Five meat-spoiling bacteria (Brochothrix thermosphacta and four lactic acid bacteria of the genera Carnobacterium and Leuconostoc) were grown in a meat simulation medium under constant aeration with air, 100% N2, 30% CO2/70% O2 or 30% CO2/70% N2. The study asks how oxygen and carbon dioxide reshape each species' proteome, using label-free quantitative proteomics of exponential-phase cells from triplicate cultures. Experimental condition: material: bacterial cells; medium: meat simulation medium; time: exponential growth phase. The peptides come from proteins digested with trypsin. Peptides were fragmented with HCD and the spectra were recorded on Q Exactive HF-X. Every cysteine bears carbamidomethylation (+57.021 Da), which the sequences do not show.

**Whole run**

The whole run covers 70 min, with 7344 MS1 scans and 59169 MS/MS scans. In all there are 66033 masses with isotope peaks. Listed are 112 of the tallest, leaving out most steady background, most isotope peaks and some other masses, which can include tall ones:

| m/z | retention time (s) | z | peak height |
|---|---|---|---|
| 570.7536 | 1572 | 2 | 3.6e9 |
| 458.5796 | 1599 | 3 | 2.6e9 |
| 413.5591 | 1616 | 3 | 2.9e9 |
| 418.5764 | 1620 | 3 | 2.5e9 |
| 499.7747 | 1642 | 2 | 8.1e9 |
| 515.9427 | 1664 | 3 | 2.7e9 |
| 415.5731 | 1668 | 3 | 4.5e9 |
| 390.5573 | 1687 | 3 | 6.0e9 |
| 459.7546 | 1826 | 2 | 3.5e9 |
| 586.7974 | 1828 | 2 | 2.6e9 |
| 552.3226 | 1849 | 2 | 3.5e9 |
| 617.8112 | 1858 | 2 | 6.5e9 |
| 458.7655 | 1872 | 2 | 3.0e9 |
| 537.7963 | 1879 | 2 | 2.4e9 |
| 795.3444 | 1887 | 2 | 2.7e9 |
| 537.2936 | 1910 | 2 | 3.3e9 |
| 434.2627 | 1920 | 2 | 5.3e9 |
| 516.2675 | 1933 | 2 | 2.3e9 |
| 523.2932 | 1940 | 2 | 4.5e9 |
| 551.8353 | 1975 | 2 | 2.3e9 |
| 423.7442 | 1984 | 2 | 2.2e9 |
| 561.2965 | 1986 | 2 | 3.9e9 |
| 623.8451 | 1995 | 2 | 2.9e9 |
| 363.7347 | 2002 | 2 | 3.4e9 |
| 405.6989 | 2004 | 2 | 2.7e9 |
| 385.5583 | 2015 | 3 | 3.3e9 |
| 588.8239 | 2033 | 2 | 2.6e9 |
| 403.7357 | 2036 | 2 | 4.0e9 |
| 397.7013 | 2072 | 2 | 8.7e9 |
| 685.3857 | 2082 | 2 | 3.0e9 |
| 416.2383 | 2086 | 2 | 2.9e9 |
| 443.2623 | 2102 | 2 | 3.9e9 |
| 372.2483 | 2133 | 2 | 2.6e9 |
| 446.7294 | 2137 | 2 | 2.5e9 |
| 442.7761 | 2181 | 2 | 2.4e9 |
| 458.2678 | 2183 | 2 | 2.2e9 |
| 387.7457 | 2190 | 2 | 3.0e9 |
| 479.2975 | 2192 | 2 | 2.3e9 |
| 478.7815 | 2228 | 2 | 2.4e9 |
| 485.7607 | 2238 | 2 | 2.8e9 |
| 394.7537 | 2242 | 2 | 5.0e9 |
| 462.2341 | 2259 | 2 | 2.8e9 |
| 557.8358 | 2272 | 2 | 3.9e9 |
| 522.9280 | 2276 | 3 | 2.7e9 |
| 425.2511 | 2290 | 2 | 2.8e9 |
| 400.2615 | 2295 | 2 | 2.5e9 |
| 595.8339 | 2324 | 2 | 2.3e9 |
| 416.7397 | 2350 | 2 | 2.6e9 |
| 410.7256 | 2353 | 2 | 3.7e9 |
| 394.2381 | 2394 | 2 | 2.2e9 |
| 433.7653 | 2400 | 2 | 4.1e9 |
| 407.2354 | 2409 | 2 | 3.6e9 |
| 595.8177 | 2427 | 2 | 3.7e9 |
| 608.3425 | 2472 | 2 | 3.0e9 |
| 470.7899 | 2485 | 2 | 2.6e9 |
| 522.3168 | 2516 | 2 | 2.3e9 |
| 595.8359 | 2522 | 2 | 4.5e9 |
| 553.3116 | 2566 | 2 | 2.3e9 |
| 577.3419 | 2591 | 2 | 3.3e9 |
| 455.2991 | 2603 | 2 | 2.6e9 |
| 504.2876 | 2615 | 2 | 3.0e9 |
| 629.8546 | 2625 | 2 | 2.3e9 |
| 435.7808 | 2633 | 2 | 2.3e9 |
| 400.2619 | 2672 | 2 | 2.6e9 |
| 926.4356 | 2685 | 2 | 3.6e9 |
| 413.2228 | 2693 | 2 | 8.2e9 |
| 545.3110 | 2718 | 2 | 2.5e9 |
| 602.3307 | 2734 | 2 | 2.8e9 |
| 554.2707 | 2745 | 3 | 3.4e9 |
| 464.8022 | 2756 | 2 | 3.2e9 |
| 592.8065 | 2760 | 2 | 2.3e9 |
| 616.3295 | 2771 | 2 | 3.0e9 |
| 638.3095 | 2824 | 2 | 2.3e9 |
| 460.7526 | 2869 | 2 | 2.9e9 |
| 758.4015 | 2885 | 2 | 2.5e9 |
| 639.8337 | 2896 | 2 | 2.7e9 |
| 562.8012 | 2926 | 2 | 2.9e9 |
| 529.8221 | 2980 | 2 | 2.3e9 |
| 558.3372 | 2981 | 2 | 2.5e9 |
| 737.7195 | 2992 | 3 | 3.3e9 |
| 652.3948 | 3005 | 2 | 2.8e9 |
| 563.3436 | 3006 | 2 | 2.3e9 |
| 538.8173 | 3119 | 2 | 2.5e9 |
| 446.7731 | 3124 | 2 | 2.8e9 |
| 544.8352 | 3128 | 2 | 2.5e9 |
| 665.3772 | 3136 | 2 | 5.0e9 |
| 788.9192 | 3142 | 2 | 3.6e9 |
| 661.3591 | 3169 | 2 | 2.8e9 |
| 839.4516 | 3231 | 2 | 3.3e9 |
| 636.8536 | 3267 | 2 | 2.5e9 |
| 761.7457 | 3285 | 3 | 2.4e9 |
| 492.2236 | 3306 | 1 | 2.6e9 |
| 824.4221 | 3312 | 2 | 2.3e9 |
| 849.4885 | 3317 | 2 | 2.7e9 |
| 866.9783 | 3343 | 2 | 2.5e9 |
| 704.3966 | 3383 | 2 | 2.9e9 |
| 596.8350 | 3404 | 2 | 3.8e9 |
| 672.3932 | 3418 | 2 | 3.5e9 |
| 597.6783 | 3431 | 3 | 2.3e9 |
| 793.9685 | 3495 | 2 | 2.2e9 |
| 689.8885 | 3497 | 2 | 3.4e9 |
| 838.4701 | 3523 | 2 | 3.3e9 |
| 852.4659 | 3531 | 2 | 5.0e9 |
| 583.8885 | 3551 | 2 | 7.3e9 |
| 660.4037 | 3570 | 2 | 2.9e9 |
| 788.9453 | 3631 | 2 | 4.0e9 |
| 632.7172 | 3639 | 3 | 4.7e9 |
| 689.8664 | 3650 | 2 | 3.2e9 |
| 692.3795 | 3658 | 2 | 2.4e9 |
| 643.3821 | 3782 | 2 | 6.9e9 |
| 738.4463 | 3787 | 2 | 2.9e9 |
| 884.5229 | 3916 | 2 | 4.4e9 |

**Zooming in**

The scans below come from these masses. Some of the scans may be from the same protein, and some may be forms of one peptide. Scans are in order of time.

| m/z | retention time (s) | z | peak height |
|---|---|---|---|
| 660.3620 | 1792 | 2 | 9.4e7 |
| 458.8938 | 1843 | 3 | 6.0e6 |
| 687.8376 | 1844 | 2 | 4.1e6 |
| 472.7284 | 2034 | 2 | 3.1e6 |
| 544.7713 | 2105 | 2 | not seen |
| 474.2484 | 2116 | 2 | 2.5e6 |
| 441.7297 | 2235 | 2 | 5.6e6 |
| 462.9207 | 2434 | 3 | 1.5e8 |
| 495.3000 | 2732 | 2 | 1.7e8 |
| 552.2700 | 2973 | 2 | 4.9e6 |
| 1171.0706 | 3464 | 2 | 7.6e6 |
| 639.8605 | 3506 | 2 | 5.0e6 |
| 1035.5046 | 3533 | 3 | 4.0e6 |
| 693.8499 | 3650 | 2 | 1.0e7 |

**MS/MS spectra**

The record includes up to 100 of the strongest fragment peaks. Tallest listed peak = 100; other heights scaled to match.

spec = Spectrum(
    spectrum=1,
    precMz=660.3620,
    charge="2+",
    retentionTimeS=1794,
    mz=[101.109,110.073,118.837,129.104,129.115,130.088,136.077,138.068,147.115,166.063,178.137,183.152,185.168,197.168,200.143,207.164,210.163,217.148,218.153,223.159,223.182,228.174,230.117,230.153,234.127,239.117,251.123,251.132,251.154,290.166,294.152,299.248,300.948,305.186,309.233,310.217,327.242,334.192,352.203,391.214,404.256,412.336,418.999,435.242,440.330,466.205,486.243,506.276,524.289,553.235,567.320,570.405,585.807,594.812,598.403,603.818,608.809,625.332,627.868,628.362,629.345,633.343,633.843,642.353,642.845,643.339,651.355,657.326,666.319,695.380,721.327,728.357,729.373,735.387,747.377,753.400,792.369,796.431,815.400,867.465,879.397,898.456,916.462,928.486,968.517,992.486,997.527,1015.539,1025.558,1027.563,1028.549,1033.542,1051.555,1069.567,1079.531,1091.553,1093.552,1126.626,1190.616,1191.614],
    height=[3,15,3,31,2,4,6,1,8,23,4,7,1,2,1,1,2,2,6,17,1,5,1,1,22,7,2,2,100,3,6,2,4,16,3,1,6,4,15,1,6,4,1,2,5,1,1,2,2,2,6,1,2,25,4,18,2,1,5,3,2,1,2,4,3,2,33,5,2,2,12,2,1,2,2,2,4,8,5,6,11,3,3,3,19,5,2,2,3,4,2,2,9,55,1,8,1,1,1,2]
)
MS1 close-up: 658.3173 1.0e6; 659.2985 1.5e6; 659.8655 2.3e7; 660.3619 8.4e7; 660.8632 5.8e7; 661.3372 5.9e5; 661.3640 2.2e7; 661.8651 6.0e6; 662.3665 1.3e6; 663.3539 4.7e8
Putative peptide: LHTTATQYVSAK
Chance of being right: 99%
Protein: Mini-ribonuclease 3 (mrnC, A0A1D2JV83)
Ions assigned:
  101.109 imm K
  110.073 imm H
  129.104 y1-H2O
  130.088 y1-NH3
  136.077 imm Y
  147.115 y1
  200.143 y2-H2O
  218.153 y2
  223.159 a2
  230.117 internal TQ
  239.117 internal HT
  251.154 b2
  305.186 y3
  334.192 b3-H2O
  352.203 b3
  404.256 y4
  435.242 b4-H2O
  506.276 b5-H2O
  524.289 b5
  567.320 y5
  594.812 y11-H2O++
  603.818 y11++
  651.355 precursor-H2O++
  695.380 y6
  735.387 b7-H2O
  753.400 b7
  796.431 y7
  867.465 y8
  898.456 b8-H2O
  916.462 b8
  968.517 y9
  997.527 b9-H2O
  1015.539 b9
  1051.555 y10-H2O
  1069.567 y10
Another precursor seems to contribute: KVVISAPASGDM(ox)K (2+), giving b2 228.174, y2 294.152, b3 327.242, b4 440.330, y4 466.205, y5 553.235, b6 598.403, y7 721.327, y8 792.369, y9 879.397, y10 992.486, y11 1091.553, y12 1190.616

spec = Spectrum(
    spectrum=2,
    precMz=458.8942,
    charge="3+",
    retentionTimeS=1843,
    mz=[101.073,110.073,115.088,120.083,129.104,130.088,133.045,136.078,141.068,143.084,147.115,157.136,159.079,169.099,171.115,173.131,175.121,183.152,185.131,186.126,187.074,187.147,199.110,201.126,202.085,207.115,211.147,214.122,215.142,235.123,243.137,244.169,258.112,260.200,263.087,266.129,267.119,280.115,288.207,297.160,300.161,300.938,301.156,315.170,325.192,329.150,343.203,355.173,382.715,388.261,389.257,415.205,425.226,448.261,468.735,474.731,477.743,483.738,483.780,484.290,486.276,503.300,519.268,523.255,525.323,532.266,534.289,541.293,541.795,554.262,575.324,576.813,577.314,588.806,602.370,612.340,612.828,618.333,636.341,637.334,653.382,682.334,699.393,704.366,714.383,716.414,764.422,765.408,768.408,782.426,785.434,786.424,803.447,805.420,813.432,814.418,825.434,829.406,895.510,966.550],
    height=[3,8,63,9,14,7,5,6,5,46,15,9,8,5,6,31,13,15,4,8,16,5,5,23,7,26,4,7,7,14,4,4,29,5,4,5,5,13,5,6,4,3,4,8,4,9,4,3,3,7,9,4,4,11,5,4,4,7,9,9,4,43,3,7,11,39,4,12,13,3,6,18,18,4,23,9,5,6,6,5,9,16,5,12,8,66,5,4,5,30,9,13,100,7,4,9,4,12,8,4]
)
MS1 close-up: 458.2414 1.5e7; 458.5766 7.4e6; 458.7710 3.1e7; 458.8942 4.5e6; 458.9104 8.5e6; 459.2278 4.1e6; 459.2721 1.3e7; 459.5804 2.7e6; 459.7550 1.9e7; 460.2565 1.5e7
Putative peptide: CFIEGEHVQQK
Chance of being right: 60%
Protein: ROK family protein (BTBSAS_80101, A0A2X0QV37), if the peptide is right
Ions assigned:
  110.073 imm H
  120.083 imm F
  130.088 y1-NH3
  133.045 a1
  147.115 y1
  243.137 y4-NH3++
  280.115 a2
  468.735 y8-H2O++
  477.743 y8++
  484.290 y4-H2O
  768.408 y6
  825.434 y7

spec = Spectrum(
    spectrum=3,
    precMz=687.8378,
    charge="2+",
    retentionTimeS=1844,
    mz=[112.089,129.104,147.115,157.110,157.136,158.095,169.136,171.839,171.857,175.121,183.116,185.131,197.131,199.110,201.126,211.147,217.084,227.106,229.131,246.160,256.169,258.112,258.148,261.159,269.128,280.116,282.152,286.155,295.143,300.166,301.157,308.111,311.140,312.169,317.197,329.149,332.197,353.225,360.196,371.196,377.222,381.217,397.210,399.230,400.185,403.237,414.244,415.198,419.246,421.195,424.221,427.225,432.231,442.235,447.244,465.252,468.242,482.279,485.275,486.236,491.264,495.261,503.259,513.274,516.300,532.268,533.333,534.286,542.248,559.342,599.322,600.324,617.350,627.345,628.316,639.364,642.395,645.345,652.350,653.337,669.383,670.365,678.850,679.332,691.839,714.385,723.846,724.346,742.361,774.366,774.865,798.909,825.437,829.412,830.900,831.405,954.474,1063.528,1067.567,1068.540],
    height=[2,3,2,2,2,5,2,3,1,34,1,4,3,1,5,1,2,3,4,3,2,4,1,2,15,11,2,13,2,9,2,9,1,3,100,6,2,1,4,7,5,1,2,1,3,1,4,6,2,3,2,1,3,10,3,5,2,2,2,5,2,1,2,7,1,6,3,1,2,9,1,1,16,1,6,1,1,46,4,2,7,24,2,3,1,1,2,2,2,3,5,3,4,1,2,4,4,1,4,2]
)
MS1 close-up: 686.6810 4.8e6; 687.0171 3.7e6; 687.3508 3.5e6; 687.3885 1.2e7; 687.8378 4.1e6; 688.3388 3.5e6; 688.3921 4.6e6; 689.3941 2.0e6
Putative peptide: CFIEGEHVQQK
Chance of being right: 90%
Protein: ROK family protein (BTBSAS_80101, A0A2X0QV37)
Ions assigned:
  129.104 y1-H2O
  147.115 y1
  258.148 y2-NH3
  280.116 a2
  308.111 b2
  403.237 y3
  421.195 b3
  485.275 y4-NH3
  534.286 y9++
  542.248 b9-NH3++
  639.364 y5
  679.332 precursor-NH3++
  825.437 y7
  954.474 y8
  1067.567 y9

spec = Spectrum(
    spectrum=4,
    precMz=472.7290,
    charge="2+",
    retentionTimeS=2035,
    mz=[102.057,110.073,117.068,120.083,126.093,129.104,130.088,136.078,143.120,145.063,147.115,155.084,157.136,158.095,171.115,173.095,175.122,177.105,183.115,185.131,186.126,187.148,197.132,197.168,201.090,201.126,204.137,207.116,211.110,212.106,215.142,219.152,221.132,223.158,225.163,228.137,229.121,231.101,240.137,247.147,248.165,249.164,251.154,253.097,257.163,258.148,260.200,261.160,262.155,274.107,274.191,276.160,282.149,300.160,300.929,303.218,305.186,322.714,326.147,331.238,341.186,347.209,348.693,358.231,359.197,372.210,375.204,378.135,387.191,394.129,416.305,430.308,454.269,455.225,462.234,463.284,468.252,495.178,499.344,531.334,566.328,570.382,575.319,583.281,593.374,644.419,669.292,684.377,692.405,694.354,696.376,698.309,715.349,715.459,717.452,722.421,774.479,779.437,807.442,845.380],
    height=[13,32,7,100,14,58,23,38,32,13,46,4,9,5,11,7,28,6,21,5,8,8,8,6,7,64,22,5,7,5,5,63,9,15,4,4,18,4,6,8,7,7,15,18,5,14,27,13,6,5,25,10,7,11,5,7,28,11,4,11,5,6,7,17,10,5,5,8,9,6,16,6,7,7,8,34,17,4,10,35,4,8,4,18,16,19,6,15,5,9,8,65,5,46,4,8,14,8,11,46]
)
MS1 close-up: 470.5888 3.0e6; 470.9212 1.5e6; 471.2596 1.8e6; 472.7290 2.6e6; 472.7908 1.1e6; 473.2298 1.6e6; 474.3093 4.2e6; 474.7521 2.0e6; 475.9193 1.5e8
Putative peptide: VFDDYTGK
Chance of being right: 99%
Protein: ATP phosphoribosyltransferase regulatory subunit (hisZ, A0A2X0QJT4)
Ions assigned:
  120.083 imm F
  129.104 y1-H2O
  130.088 y1-NH3
  136.078 imm Y
  147.115 y1
  186.126 y2-H2O
  204.137 y2
  219.152 a2
  247.147 b2
  305.186 y3
  378.135 internal FDD
  394.129 internal DDY
  468.252 y4
  495.178 internal DDYT
  583.281 y5
  698.309 y6
  845.380 y7

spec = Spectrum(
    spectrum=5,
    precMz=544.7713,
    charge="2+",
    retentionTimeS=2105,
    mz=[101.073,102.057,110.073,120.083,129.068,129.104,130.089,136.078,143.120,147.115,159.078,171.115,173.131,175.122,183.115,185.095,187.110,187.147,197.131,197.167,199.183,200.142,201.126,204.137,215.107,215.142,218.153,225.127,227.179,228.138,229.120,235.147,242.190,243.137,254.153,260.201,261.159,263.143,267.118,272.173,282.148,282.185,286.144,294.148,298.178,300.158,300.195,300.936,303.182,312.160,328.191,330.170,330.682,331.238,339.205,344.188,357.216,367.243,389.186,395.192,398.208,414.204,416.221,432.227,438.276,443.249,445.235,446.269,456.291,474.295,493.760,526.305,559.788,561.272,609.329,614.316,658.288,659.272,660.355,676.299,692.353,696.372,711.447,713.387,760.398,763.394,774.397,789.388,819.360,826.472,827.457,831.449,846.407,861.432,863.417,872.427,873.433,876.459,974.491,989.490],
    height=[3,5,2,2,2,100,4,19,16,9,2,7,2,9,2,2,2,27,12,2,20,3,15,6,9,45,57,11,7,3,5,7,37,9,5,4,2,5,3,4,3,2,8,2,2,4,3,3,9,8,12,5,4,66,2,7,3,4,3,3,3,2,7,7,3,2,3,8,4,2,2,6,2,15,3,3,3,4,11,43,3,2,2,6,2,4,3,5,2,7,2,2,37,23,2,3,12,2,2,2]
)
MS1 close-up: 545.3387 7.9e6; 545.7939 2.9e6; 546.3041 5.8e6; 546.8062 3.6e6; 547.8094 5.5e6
Putative peptide: ELGLDEEQR
Chance of being right: 99%
Protein: ATP phosphoribosyltransferase regulatory subunit (hisZ, A0A2X0QJT4)
Ions assigned:
  101.073 imm Q
  102.057 a1
  175.122 y1
  215.142 a2
  225.127 b2-H2O
  243.137 b2
  282.148 b3-H2O
  286.144 internal GLD
  300.158 b3
  303.182 y2
  395.192 y6++
  432.227 y3
  561.272 y4
  658.288 y5-H2O
  659.272 y5-NH3
  676.299 y5
  789.388 y6
  846.407 y7

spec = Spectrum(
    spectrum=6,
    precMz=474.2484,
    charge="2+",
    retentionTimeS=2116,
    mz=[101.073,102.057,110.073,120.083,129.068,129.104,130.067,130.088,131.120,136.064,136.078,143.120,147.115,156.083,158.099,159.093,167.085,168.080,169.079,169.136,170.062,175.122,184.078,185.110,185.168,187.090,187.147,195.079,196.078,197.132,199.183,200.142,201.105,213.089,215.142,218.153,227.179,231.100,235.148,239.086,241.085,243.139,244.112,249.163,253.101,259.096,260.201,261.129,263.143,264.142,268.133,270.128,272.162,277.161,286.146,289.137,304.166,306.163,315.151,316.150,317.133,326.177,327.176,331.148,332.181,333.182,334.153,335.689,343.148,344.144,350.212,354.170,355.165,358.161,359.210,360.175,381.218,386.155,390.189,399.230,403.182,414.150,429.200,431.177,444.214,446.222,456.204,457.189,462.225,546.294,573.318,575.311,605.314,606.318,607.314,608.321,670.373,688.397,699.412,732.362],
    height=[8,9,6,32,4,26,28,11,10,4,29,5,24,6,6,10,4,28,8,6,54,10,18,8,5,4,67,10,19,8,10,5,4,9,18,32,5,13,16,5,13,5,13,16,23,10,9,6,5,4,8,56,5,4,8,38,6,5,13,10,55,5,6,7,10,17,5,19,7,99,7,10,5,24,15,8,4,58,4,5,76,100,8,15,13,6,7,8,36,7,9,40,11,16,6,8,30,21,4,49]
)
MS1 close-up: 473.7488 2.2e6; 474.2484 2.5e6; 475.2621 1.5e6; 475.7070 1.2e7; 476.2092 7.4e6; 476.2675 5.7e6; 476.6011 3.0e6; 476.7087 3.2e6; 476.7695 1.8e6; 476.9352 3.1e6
Putative peptide: EELLEDAK as its M+1 isotope
Chance of being right: 99%
Protein: Enoyl-[acyl-carrier-protein] reductase FabL (CNY62_10305, A0A1D2KIT2)
Ions assigned:
  102.057 a1
  129.104 y1-H2O
  130.088 y1-NH3
  147.115 y1
  200.142 y2-H2O
  218.153 y2
  231.100 a2
  241.085 b2-H2O
  259.096 b2
  333.182 y3
  354.170 b3-H2O
  444.214 y4-H2O
  462.225 y4
  575.311 y5
  688.397 y6

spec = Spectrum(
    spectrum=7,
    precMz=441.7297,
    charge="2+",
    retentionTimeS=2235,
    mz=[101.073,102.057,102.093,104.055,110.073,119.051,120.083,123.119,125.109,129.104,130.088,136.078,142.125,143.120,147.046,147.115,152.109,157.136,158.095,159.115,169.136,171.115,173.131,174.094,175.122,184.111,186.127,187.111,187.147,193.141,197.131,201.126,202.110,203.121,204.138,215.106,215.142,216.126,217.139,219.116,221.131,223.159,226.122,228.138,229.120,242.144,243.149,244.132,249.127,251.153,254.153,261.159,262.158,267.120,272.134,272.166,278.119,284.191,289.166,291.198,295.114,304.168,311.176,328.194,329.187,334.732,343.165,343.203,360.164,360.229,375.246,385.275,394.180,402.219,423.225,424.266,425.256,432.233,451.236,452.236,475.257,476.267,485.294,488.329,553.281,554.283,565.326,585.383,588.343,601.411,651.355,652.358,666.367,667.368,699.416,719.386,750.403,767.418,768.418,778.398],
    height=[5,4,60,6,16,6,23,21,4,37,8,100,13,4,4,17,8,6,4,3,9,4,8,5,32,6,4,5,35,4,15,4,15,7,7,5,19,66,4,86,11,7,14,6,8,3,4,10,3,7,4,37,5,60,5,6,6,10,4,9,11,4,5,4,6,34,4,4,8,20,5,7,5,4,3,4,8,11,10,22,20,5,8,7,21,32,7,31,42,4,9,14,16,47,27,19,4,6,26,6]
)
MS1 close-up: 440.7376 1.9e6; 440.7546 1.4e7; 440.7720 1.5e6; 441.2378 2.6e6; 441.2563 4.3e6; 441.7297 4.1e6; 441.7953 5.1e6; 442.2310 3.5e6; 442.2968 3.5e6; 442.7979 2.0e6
Putative peptide: YMIDVNK
Chance of being right: 99%
Protein: TPM domain-containing protein (BTBSAS_190034, A0A1D2K643)
Ions assigned:
  104.055 imm M
  129.104 y1-H2O
  130.088 y1-NH3
  136.078 imm Y
  147.115 y1
  243.149 y2-H2O
  244.132 y2-NH3
  261.159 y2
  267.120 a2
  295.114 b2
  343.203 y3-NH3
  360.164 internal MID
  360.229 y3
  475.257 y4
  588.343 y5
  719.386 y6

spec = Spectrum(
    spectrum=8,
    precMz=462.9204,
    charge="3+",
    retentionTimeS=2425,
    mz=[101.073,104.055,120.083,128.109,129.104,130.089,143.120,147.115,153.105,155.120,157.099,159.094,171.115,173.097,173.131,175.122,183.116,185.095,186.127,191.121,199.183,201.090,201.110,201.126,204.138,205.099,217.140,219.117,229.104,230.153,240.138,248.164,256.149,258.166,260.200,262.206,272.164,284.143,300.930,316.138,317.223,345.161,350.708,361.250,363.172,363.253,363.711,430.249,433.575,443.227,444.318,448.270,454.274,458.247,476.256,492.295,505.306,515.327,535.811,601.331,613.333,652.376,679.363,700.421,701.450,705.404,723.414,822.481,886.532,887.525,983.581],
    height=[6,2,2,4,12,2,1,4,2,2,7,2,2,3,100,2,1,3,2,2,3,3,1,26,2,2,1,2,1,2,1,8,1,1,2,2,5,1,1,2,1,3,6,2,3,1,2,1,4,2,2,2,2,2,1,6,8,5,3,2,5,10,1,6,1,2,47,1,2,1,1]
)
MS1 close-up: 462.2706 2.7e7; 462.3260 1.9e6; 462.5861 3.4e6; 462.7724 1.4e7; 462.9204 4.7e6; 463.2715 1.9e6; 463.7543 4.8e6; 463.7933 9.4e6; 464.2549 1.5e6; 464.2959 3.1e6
Putative peptide: SPMSPWGKPTLGK as its M+1 isotope
Chance of being right: 90%
Protein: Large ribosomal subunit protein uL2 (rplB, A0A1D2JV97)
Ions assigned:
  104.055 imm M
  129.104 y1-H2O
  130.089 y1-NH3
  147.115 y1
  157.099 a2
  159.094 imm W
  185.095 b2
  186.127 y2-H2O
  201.126 y4-NH3++
  204.138 y2
  258.166 y5++
  316.138 b3
  317.223 y3
  433.575 y12+++
  492.295 y9++
  515.327 y5
  535.811 y10++
  601.331 y11++
  886.532 y8
  983.581 y9
Another precursor seems to contribute: TVAFGSITK (2+), giving y2 248.164, b3 272.164, y3 361.250, b5 476.256, y5 505.306, y6 652.376, y7 723.414, y8 822.481

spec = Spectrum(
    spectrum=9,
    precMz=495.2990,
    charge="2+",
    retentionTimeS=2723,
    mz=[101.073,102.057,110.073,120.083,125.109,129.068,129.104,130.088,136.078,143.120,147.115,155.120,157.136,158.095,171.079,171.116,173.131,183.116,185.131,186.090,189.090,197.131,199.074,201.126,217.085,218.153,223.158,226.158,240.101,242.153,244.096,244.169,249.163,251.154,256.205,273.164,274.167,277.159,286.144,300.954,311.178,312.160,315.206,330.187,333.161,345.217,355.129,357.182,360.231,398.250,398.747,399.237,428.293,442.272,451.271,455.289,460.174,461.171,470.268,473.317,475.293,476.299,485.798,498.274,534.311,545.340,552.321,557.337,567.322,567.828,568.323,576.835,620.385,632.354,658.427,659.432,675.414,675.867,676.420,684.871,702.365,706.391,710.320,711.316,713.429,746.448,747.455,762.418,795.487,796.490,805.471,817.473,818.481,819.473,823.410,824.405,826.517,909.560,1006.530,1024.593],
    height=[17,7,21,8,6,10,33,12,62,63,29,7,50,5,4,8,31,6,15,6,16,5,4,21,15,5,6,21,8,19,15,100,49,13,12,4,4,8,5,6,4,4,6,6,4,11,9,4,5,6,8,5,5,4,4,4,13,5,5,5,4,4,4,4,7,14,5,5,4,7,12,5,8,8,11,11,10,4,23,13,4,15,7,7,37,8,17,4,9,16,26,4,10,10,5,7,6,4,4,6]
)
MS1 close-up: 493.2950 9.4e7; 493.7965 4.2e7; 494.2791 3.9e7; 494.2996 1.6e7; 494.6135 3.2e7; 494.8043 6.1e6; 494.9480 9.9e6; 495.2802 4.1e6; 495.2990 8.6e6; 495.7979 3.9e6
Putative peptide: YLGVELAPK
Chance of being right: 90%
Protein: Enoyl-[acyl-carrier-protein] reductase FabL (CNY62_10305, A0A1D2KIT2)
Ions assigned:
  102.057 imm E
  129.104 y1-H2O
  130.088 y1-NH3
  136.078 imm Y
  147.115 y1
  226.158 y2-H2O
  244.169 y2
  249.163 a2
  277.159 b2
  286.144 internal GVE
  315.206 y3
  428.293 y4
  557.337 y5
  713.429 y7
  826.517 y8
Another precursor seems to contribute: LSEQDIHISLTPK (3+), giving b2 201.126, y3 345.217, y5 545.340, y6 658.427, y7 795.487, b7 823.410

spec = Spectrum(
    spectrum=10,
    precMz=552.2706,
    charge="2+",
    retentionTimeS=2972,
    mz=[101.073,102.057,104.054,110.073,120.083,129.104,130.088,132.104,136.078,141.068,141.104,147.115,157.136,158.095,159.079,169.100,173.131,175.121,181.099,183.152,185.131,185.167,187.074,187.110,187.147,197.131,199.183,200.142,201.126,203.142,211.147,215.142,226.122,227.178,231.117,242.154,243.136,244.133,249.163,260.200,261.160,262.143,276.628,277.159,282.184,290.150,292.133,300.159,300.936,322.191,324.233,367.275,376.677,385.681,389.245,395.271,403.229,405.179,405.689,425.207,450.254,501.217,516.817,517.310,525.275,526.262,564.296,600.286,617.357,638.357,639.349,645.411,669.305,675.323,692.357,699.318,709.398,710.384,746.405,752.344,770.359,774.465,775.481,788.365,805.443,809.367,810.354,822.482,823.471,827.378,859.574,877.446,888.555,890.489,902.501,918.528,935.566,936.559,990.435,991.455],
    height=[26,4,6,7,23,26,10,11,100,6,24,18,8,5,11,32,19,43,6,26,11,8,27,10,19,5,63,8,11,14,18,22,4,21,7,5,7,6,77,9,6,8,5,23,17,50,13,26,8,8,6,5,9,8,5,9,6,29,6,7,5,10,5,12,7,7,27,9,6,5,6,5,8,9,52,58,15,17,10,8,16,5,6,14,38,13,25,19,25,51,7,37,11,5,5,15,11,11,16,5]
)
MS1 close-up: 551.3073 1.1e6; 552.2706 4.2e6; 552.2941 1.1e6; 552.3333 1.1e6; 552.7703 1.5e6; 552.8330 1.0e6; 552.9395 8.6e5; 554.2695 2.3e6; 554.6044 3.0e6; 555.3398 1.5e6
Putative peptide: LYQFFDDR
Chance of being right: 99%
Protein: ATP phosphoribosyltransferase regulatory subunit (hisZ, A0A2X0QJT4)
Ions assigned:
  101.073 imm Q
  120.083 imm F
  136.078 imm Y
  158.095 y1-NH3
  175.121 y1
  249.163 a2
  276.628 y4++
  277.159 b2
  290.150 y2
  405.179 y3
  699.318 y5
  809.367 y6-H2O
  810.354 y6-NH3
  827.378 y6
Another precursor seems to contribute: LIMEEVELK (2+), giving y1 147.115, b2 227.178, y2 260.200, y3 389.245, y5 617.357, y6 746.405, y7 877.446

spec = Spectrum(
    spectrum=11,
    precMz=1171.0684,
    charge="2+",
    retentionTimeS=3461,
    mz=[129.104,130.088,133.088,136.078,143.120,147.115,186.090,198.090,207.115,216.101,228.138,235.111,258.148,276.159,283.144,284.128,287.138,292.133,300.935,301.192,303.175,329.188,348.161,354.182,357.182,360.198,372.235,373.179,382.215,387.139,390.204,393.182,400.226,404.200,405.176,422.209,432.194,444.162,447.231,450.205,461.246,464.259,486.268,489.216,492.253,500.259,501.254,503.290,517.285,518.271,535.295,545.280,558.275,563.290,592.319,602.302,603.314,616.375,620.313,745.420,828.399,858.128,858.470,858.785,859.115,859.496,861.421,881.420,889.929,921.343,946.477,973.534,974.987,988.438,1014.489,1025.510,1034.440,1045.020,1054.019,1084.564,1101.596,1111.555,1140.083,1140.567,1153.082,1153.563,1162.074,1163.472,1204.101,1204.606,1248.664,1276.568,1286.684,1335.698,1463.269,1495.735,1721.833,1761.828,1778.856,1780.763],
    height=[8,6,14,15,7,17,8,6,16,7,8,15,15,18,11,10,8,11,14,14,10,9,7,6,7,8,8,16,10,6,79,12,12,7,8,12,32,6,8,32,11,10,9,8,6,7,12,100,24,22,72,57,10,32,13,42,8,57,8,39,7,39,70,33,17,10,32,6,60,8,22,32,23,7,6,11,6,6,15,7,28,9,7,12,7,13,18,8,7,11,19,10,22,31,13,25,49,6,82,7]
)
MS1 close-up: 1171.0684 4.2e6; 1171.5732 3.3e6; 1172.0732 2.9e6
Putative peptide: AYGTGIGPECSFQDLEILNEK
Chance of being right: 99%
Protein: Holo-[acyl-carrier-protein] synthase (acpS, A0A1D2KMV0)
Ions assigned:
  129.104 y1-H2O
  130.088 y1-NH3
  136.078 imm Y
  147.115 y1
  198.090 internal GTG-H2O
  207.115 a2
  216.101 internal GTG
  228.138 internal LN
  235.111 b2
  258.148 y2-H2O
  276.159 y2
  284.128 internal GPE
  292.133 b3
  329.188 internal GTGI
  357.182 internal QDL
  373.179 y3-NH3
  387.139 internal PEC
  390.204 y3
  393.182 b4
  422.209 a5
  432.194 b5-H2O
  444.162 internal GPEC
  450.205 b5
  486.268 y4-NH3
  503.290 y4
  535.295 a6
  545.280 b6-H2O
  563.290 b6
  592.319 a7
  602.302 b7-H2O
  616.375 y5
  620.313 b7
  745.420 y6
  828.399 b9-H2O
  861.421 y14++
  881.420 y15-NH3++
  889.929 y15++
  946.477 y16++
  973.534 y8
  974.987 y17++
  988.438 b10-H2O
  1025.510 y18++
  1045.020 y19-H2O++
  1054.019 y19++
  1084.564 y9-NH3
  1101.596 y9
  1162.074 precursor-H2O++
  1248.664 y10
  1335.698 y11
  1495.735 y12
  1721.833 y14
  1761.828 y15-NH3
  1778.856 y15

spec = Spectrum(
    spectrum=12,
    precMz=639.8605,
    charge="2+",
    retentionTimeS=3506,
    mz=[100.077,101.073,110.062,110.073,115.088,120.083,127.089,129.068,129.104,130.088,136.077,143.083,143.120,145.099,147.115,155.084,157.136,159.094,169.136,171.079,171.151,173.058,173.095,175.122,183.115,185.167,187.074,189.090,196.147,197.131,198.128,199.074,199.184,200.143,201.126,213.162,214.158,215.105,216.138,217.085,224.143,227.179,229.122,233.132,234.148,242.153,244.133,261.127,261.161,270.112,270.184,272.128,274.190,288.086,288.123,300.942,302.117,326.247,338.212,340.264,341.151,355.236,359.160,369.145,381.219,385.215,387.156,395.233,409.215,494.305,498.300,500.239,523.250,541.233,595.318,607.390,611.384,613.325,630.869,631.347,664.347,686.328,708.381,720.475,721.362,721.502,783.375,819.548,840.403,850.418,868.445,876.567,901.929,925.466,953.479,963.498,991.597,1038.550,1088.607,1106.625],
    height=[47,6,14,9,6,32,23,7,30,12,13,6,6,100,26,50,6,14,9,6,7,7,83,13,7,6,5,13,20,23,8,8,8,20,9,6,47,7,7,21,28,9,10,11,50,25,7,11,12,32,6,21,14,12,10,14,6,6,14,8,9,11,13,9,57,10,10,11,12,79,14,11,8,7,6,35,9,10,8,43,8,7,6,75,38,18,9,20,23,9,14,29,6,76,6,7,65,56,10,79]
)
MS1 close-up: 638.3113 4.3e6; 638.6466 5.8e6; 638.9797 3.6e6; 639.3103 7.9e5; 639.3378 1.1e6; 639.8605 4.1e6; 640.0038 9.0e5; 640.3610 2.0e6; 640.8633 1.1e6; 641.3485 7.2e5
Putative peptide: ATDN(deam)GVLILFSK
Chance of being right: 99%
Protein: TPM domain-containing protein (BTBSAS_190034, A0A1D2K643)
Ions assigned:
  120.083 imm F
  129.104 y1-H2O
  130.088 y1-NH3
  145.099 a2
  147.115 y1
  155.084 b2-H2O
  173.058 internal N(deam)G
  173.095 b2
  185.167 internal VL-CO
  189.090 internal TD-CO
  199.074 internal TD-H2O
  199.184 internal LI-CO
  213.162 internal VL
  216.138 y2-H2O
  217.085 internal TD
  227.179 internal LI
  234.148 y2
  270.112 b3-H2O
  270.184 internal GVL
  272.128 internal N(deam)GV
  288.086 internal DN(deam)G
  288.123 b3
  326.247 internal VLI
  340.264 internal LIL
  381.219 y3
  385.215 internal N(deam)GVL
  387.156 internal DN(deam)GV
  494.305 y4
  541.233 b6-H2O
  607.390 y5
  631.347 precursor-NH3++
  720.475 y6
  819.548 y7
  876.567 y8
  991.597 y9
  1088.607 y10-H2O
  1106.625 y10

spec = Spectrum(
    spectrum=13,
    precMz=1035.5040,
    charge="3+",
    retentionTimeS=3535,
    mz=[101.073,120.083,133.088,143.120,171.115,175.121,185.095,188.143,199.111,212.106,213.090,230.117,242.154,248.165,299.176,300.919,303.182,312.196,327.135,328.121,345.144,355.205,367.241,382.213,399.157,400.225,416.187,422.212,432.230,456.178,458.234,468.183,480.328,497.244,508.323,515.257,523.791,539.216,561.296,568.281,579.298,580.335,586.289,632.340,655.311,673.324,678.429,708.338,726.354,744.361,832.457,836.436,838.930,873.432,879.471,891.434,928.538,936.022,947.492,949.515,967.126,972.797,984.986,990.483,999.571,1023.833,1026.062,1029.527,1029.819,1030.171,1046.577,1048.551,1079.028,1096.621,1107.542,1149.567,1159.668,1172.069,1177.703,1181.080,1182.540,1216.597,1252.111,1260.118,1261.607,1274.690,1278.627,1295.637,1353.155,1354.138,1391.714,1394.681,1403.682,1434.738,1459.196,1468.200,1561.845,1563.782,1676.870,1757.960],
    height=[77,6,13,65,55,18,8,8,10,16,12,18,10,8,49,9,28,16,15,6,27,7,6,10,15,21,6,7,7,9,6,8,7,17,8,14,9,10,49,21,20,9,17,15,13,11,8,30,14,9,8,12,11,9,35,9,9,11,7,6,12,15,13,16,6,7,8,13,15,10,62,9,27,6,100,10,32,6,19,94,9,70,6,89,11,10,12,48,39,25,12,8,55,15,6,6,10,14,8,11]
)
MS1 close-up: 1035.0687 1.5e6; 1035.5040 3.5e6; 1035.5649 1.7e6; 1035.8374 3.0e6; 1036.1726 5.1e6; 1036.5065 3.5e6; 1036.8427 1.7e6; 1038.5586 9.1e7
Putative peptide: GLQTDASAFGSTYELECDLPLKEFEQR
Chance of being right: 99%
Protein: N-acetyltransferase (CNY62_00145, A0A1D2K413)
Ions assigned:
  101.073 imm Q
  120.083 imm F
  143.120 a2
  171.115 b2
  175.121 y1
  212.106 internal QT-H2O
  230.117 internal QT
  242.154 internal LQ
  299.176 b3
  303.182 y2
  327.135 internal QTD-H2O
  345.144 internal QTD
  382.213 b4-H2O
  400.225 b4
  416.187 internal QTDA
  432.230 y3
  458.234 internal LQTD
  497.244 b5-H2O
  515.257 b5
  523.791 y8++
  568.281 b6-H2O
  579.298 y4
  580.335 y9++
  586.289 b6
  655.311 b7-H2O
  673.324 b7
  708.338 y5
  726.354 b8-H2O
  744.361 b8
  836.436 y6
  838.930 y13++
  873.432 b9-H2O
  891.434 b9
  949.515 y7
  984.986 y15++
  1029.819 precursor-NH3+++
  1046.577 y8
  1079.028 y17++
  1107.542 y18++
  1159.668 y9
  1172.069 y19-H2O++
  1181.080 y19++
  1216.597 y20++
  1260.118 y21++
  1274.690 y10
  1295.637 y22++
  1353.155 y23++
  1403.682 y24++
  1434.738 y11
  1459.196 y25-NH3++
  1563.782 y12
  1676.870 y13

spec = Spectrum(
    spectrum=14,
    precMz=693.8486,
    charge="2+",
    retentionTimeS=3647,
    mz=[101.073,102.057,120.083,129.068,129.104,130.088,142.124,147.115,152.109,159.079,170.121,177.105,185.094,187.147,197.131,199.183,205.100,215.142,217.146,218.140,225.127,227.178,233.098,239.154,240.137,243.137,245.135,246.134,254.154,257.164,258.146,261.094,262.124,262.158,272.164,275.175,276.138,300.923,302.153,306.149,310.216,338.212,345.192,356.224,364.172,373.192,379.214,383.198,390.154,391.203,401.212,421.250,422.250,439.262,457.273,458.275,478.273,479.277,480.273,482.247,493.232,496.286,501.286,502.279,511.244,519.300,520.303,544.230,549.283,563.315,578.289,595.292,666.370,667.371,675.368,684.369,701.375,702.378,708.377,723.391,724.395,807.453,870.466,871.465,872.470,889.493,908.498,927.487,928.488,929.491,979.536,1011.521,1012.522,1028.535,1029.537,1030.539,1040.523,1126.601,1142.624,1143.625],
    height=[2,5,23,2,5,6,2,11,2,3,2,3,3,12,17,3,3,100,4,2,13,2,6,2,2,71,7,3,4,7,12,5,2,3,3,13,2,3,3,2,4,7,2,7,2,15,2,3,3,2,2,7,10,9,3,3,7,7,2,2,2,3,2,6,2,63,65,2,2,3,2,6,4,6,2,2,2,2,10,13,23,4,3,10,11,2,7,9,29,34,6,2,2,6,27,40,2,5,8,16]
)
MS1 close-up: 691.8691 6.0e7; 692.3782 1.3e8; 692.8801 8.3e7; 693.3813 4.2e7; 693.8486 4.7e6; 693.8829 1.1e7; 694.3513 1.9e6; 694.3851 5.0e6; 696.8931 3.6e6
Putative peptide: EMFATVLSEFGR
Chance of being right: 90%
Protein: Enoyl-[acyl-carrier-protein] reductase FabL (CNY62_10305, A0A1D2KIT2)
Ions assigned:
  102.057 a1
  120.083 imm F
  233.098 a2
  261.094 b2
  379.214 y3
  390.154 b3-H2O
  595.292 y5
  708.377 y6
  807.453 y7
  908.498 y8
  979.536 y9
  1126.601 y10
Another precursor seems to contribute: ELLTGFGFPFQK (2+), giving y1 147.115, b2 243.137, y2 275.175, b3 356.224, b4 457.273, y4 519.300, y5 666.370, y6 723.391, y7 870.466, y8 927.487, y9 1028.535

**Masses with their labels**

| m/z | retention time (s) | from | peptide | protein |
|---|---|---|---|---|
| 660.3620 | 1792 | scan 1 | LHTTATQYVSAK | mrnC |
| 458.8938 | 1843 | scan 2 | CFIEGEHVQQK (uncertain) | ROK family protein (A0A2X0QV37), if the peptide is right |
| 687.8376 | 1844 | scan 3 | CFIEGEHVQQK | ROK family protein (A0A2X0QV37) |
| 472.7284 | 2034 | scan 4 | VFDDYTGK | hisZ |
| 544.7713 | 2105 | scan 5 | ELGLDEEQR | hisZ |
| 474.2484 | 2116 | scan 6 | EELLEDAK as its M+1 isotope | Enoyl-[acyl-carrier-protein] reductase FabL (A0A1D2KIT2) |
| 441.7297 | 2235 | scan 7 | YMIDVNK | TPM domain-containing protein (A0A1D2K643) |
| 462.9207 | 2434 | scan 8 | SPMSPWGKPTLGK as its M+1 isotope | rplB |
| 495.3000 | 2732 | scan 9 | YLGVELAPK | Enoyl-[acyl-carrier-protein] reductase FabL (A0A1D2KIT2) |
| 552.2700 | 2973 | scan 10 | LYQFFDDR | hisZ |
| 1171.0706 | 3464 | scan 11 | AYGTGIGPECSFQDLEILNEK | acpS |
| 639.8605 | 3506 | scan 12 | ATDN(deam)GVLILFSK | TPM domain-containing protein (A0A1D2K643) |
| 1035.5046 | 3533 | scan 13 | GLQTDASAFGSTYELECDLPLKEFEQR | N-acetyltransferase (A0A1D2K413) |
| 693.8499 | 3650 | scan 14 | EMFATVLSEFGR | Enoyl-[acyl-carrier-protein] reductase FabL (A0A1D2KIT2) |

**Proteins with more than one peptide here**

- Scans 4, 5 and 10: 3 peptides of ATP phosphoribosyltransferase regulatory subunit (hisZ, A0A2X0QJT4). These scans cover residues 63-70, 108-115 and 170-178 of its 394 residues.
- Scans 6, 9 and 14: 3 peptides of Enoyl-[acyl-carrier-protein] reductase FabL (CNY62_10305, A0A1D2KIT2). These scans cover residues 69-80, 166-174 and 198-205 of its 250 residues.
- Scans 7 and 12: 2 peptides of TPM domain-containing protein (BTBSAS_190034, A0A1D2K643). These scans cover residues 56-62 and 103-114 of its 281 residues.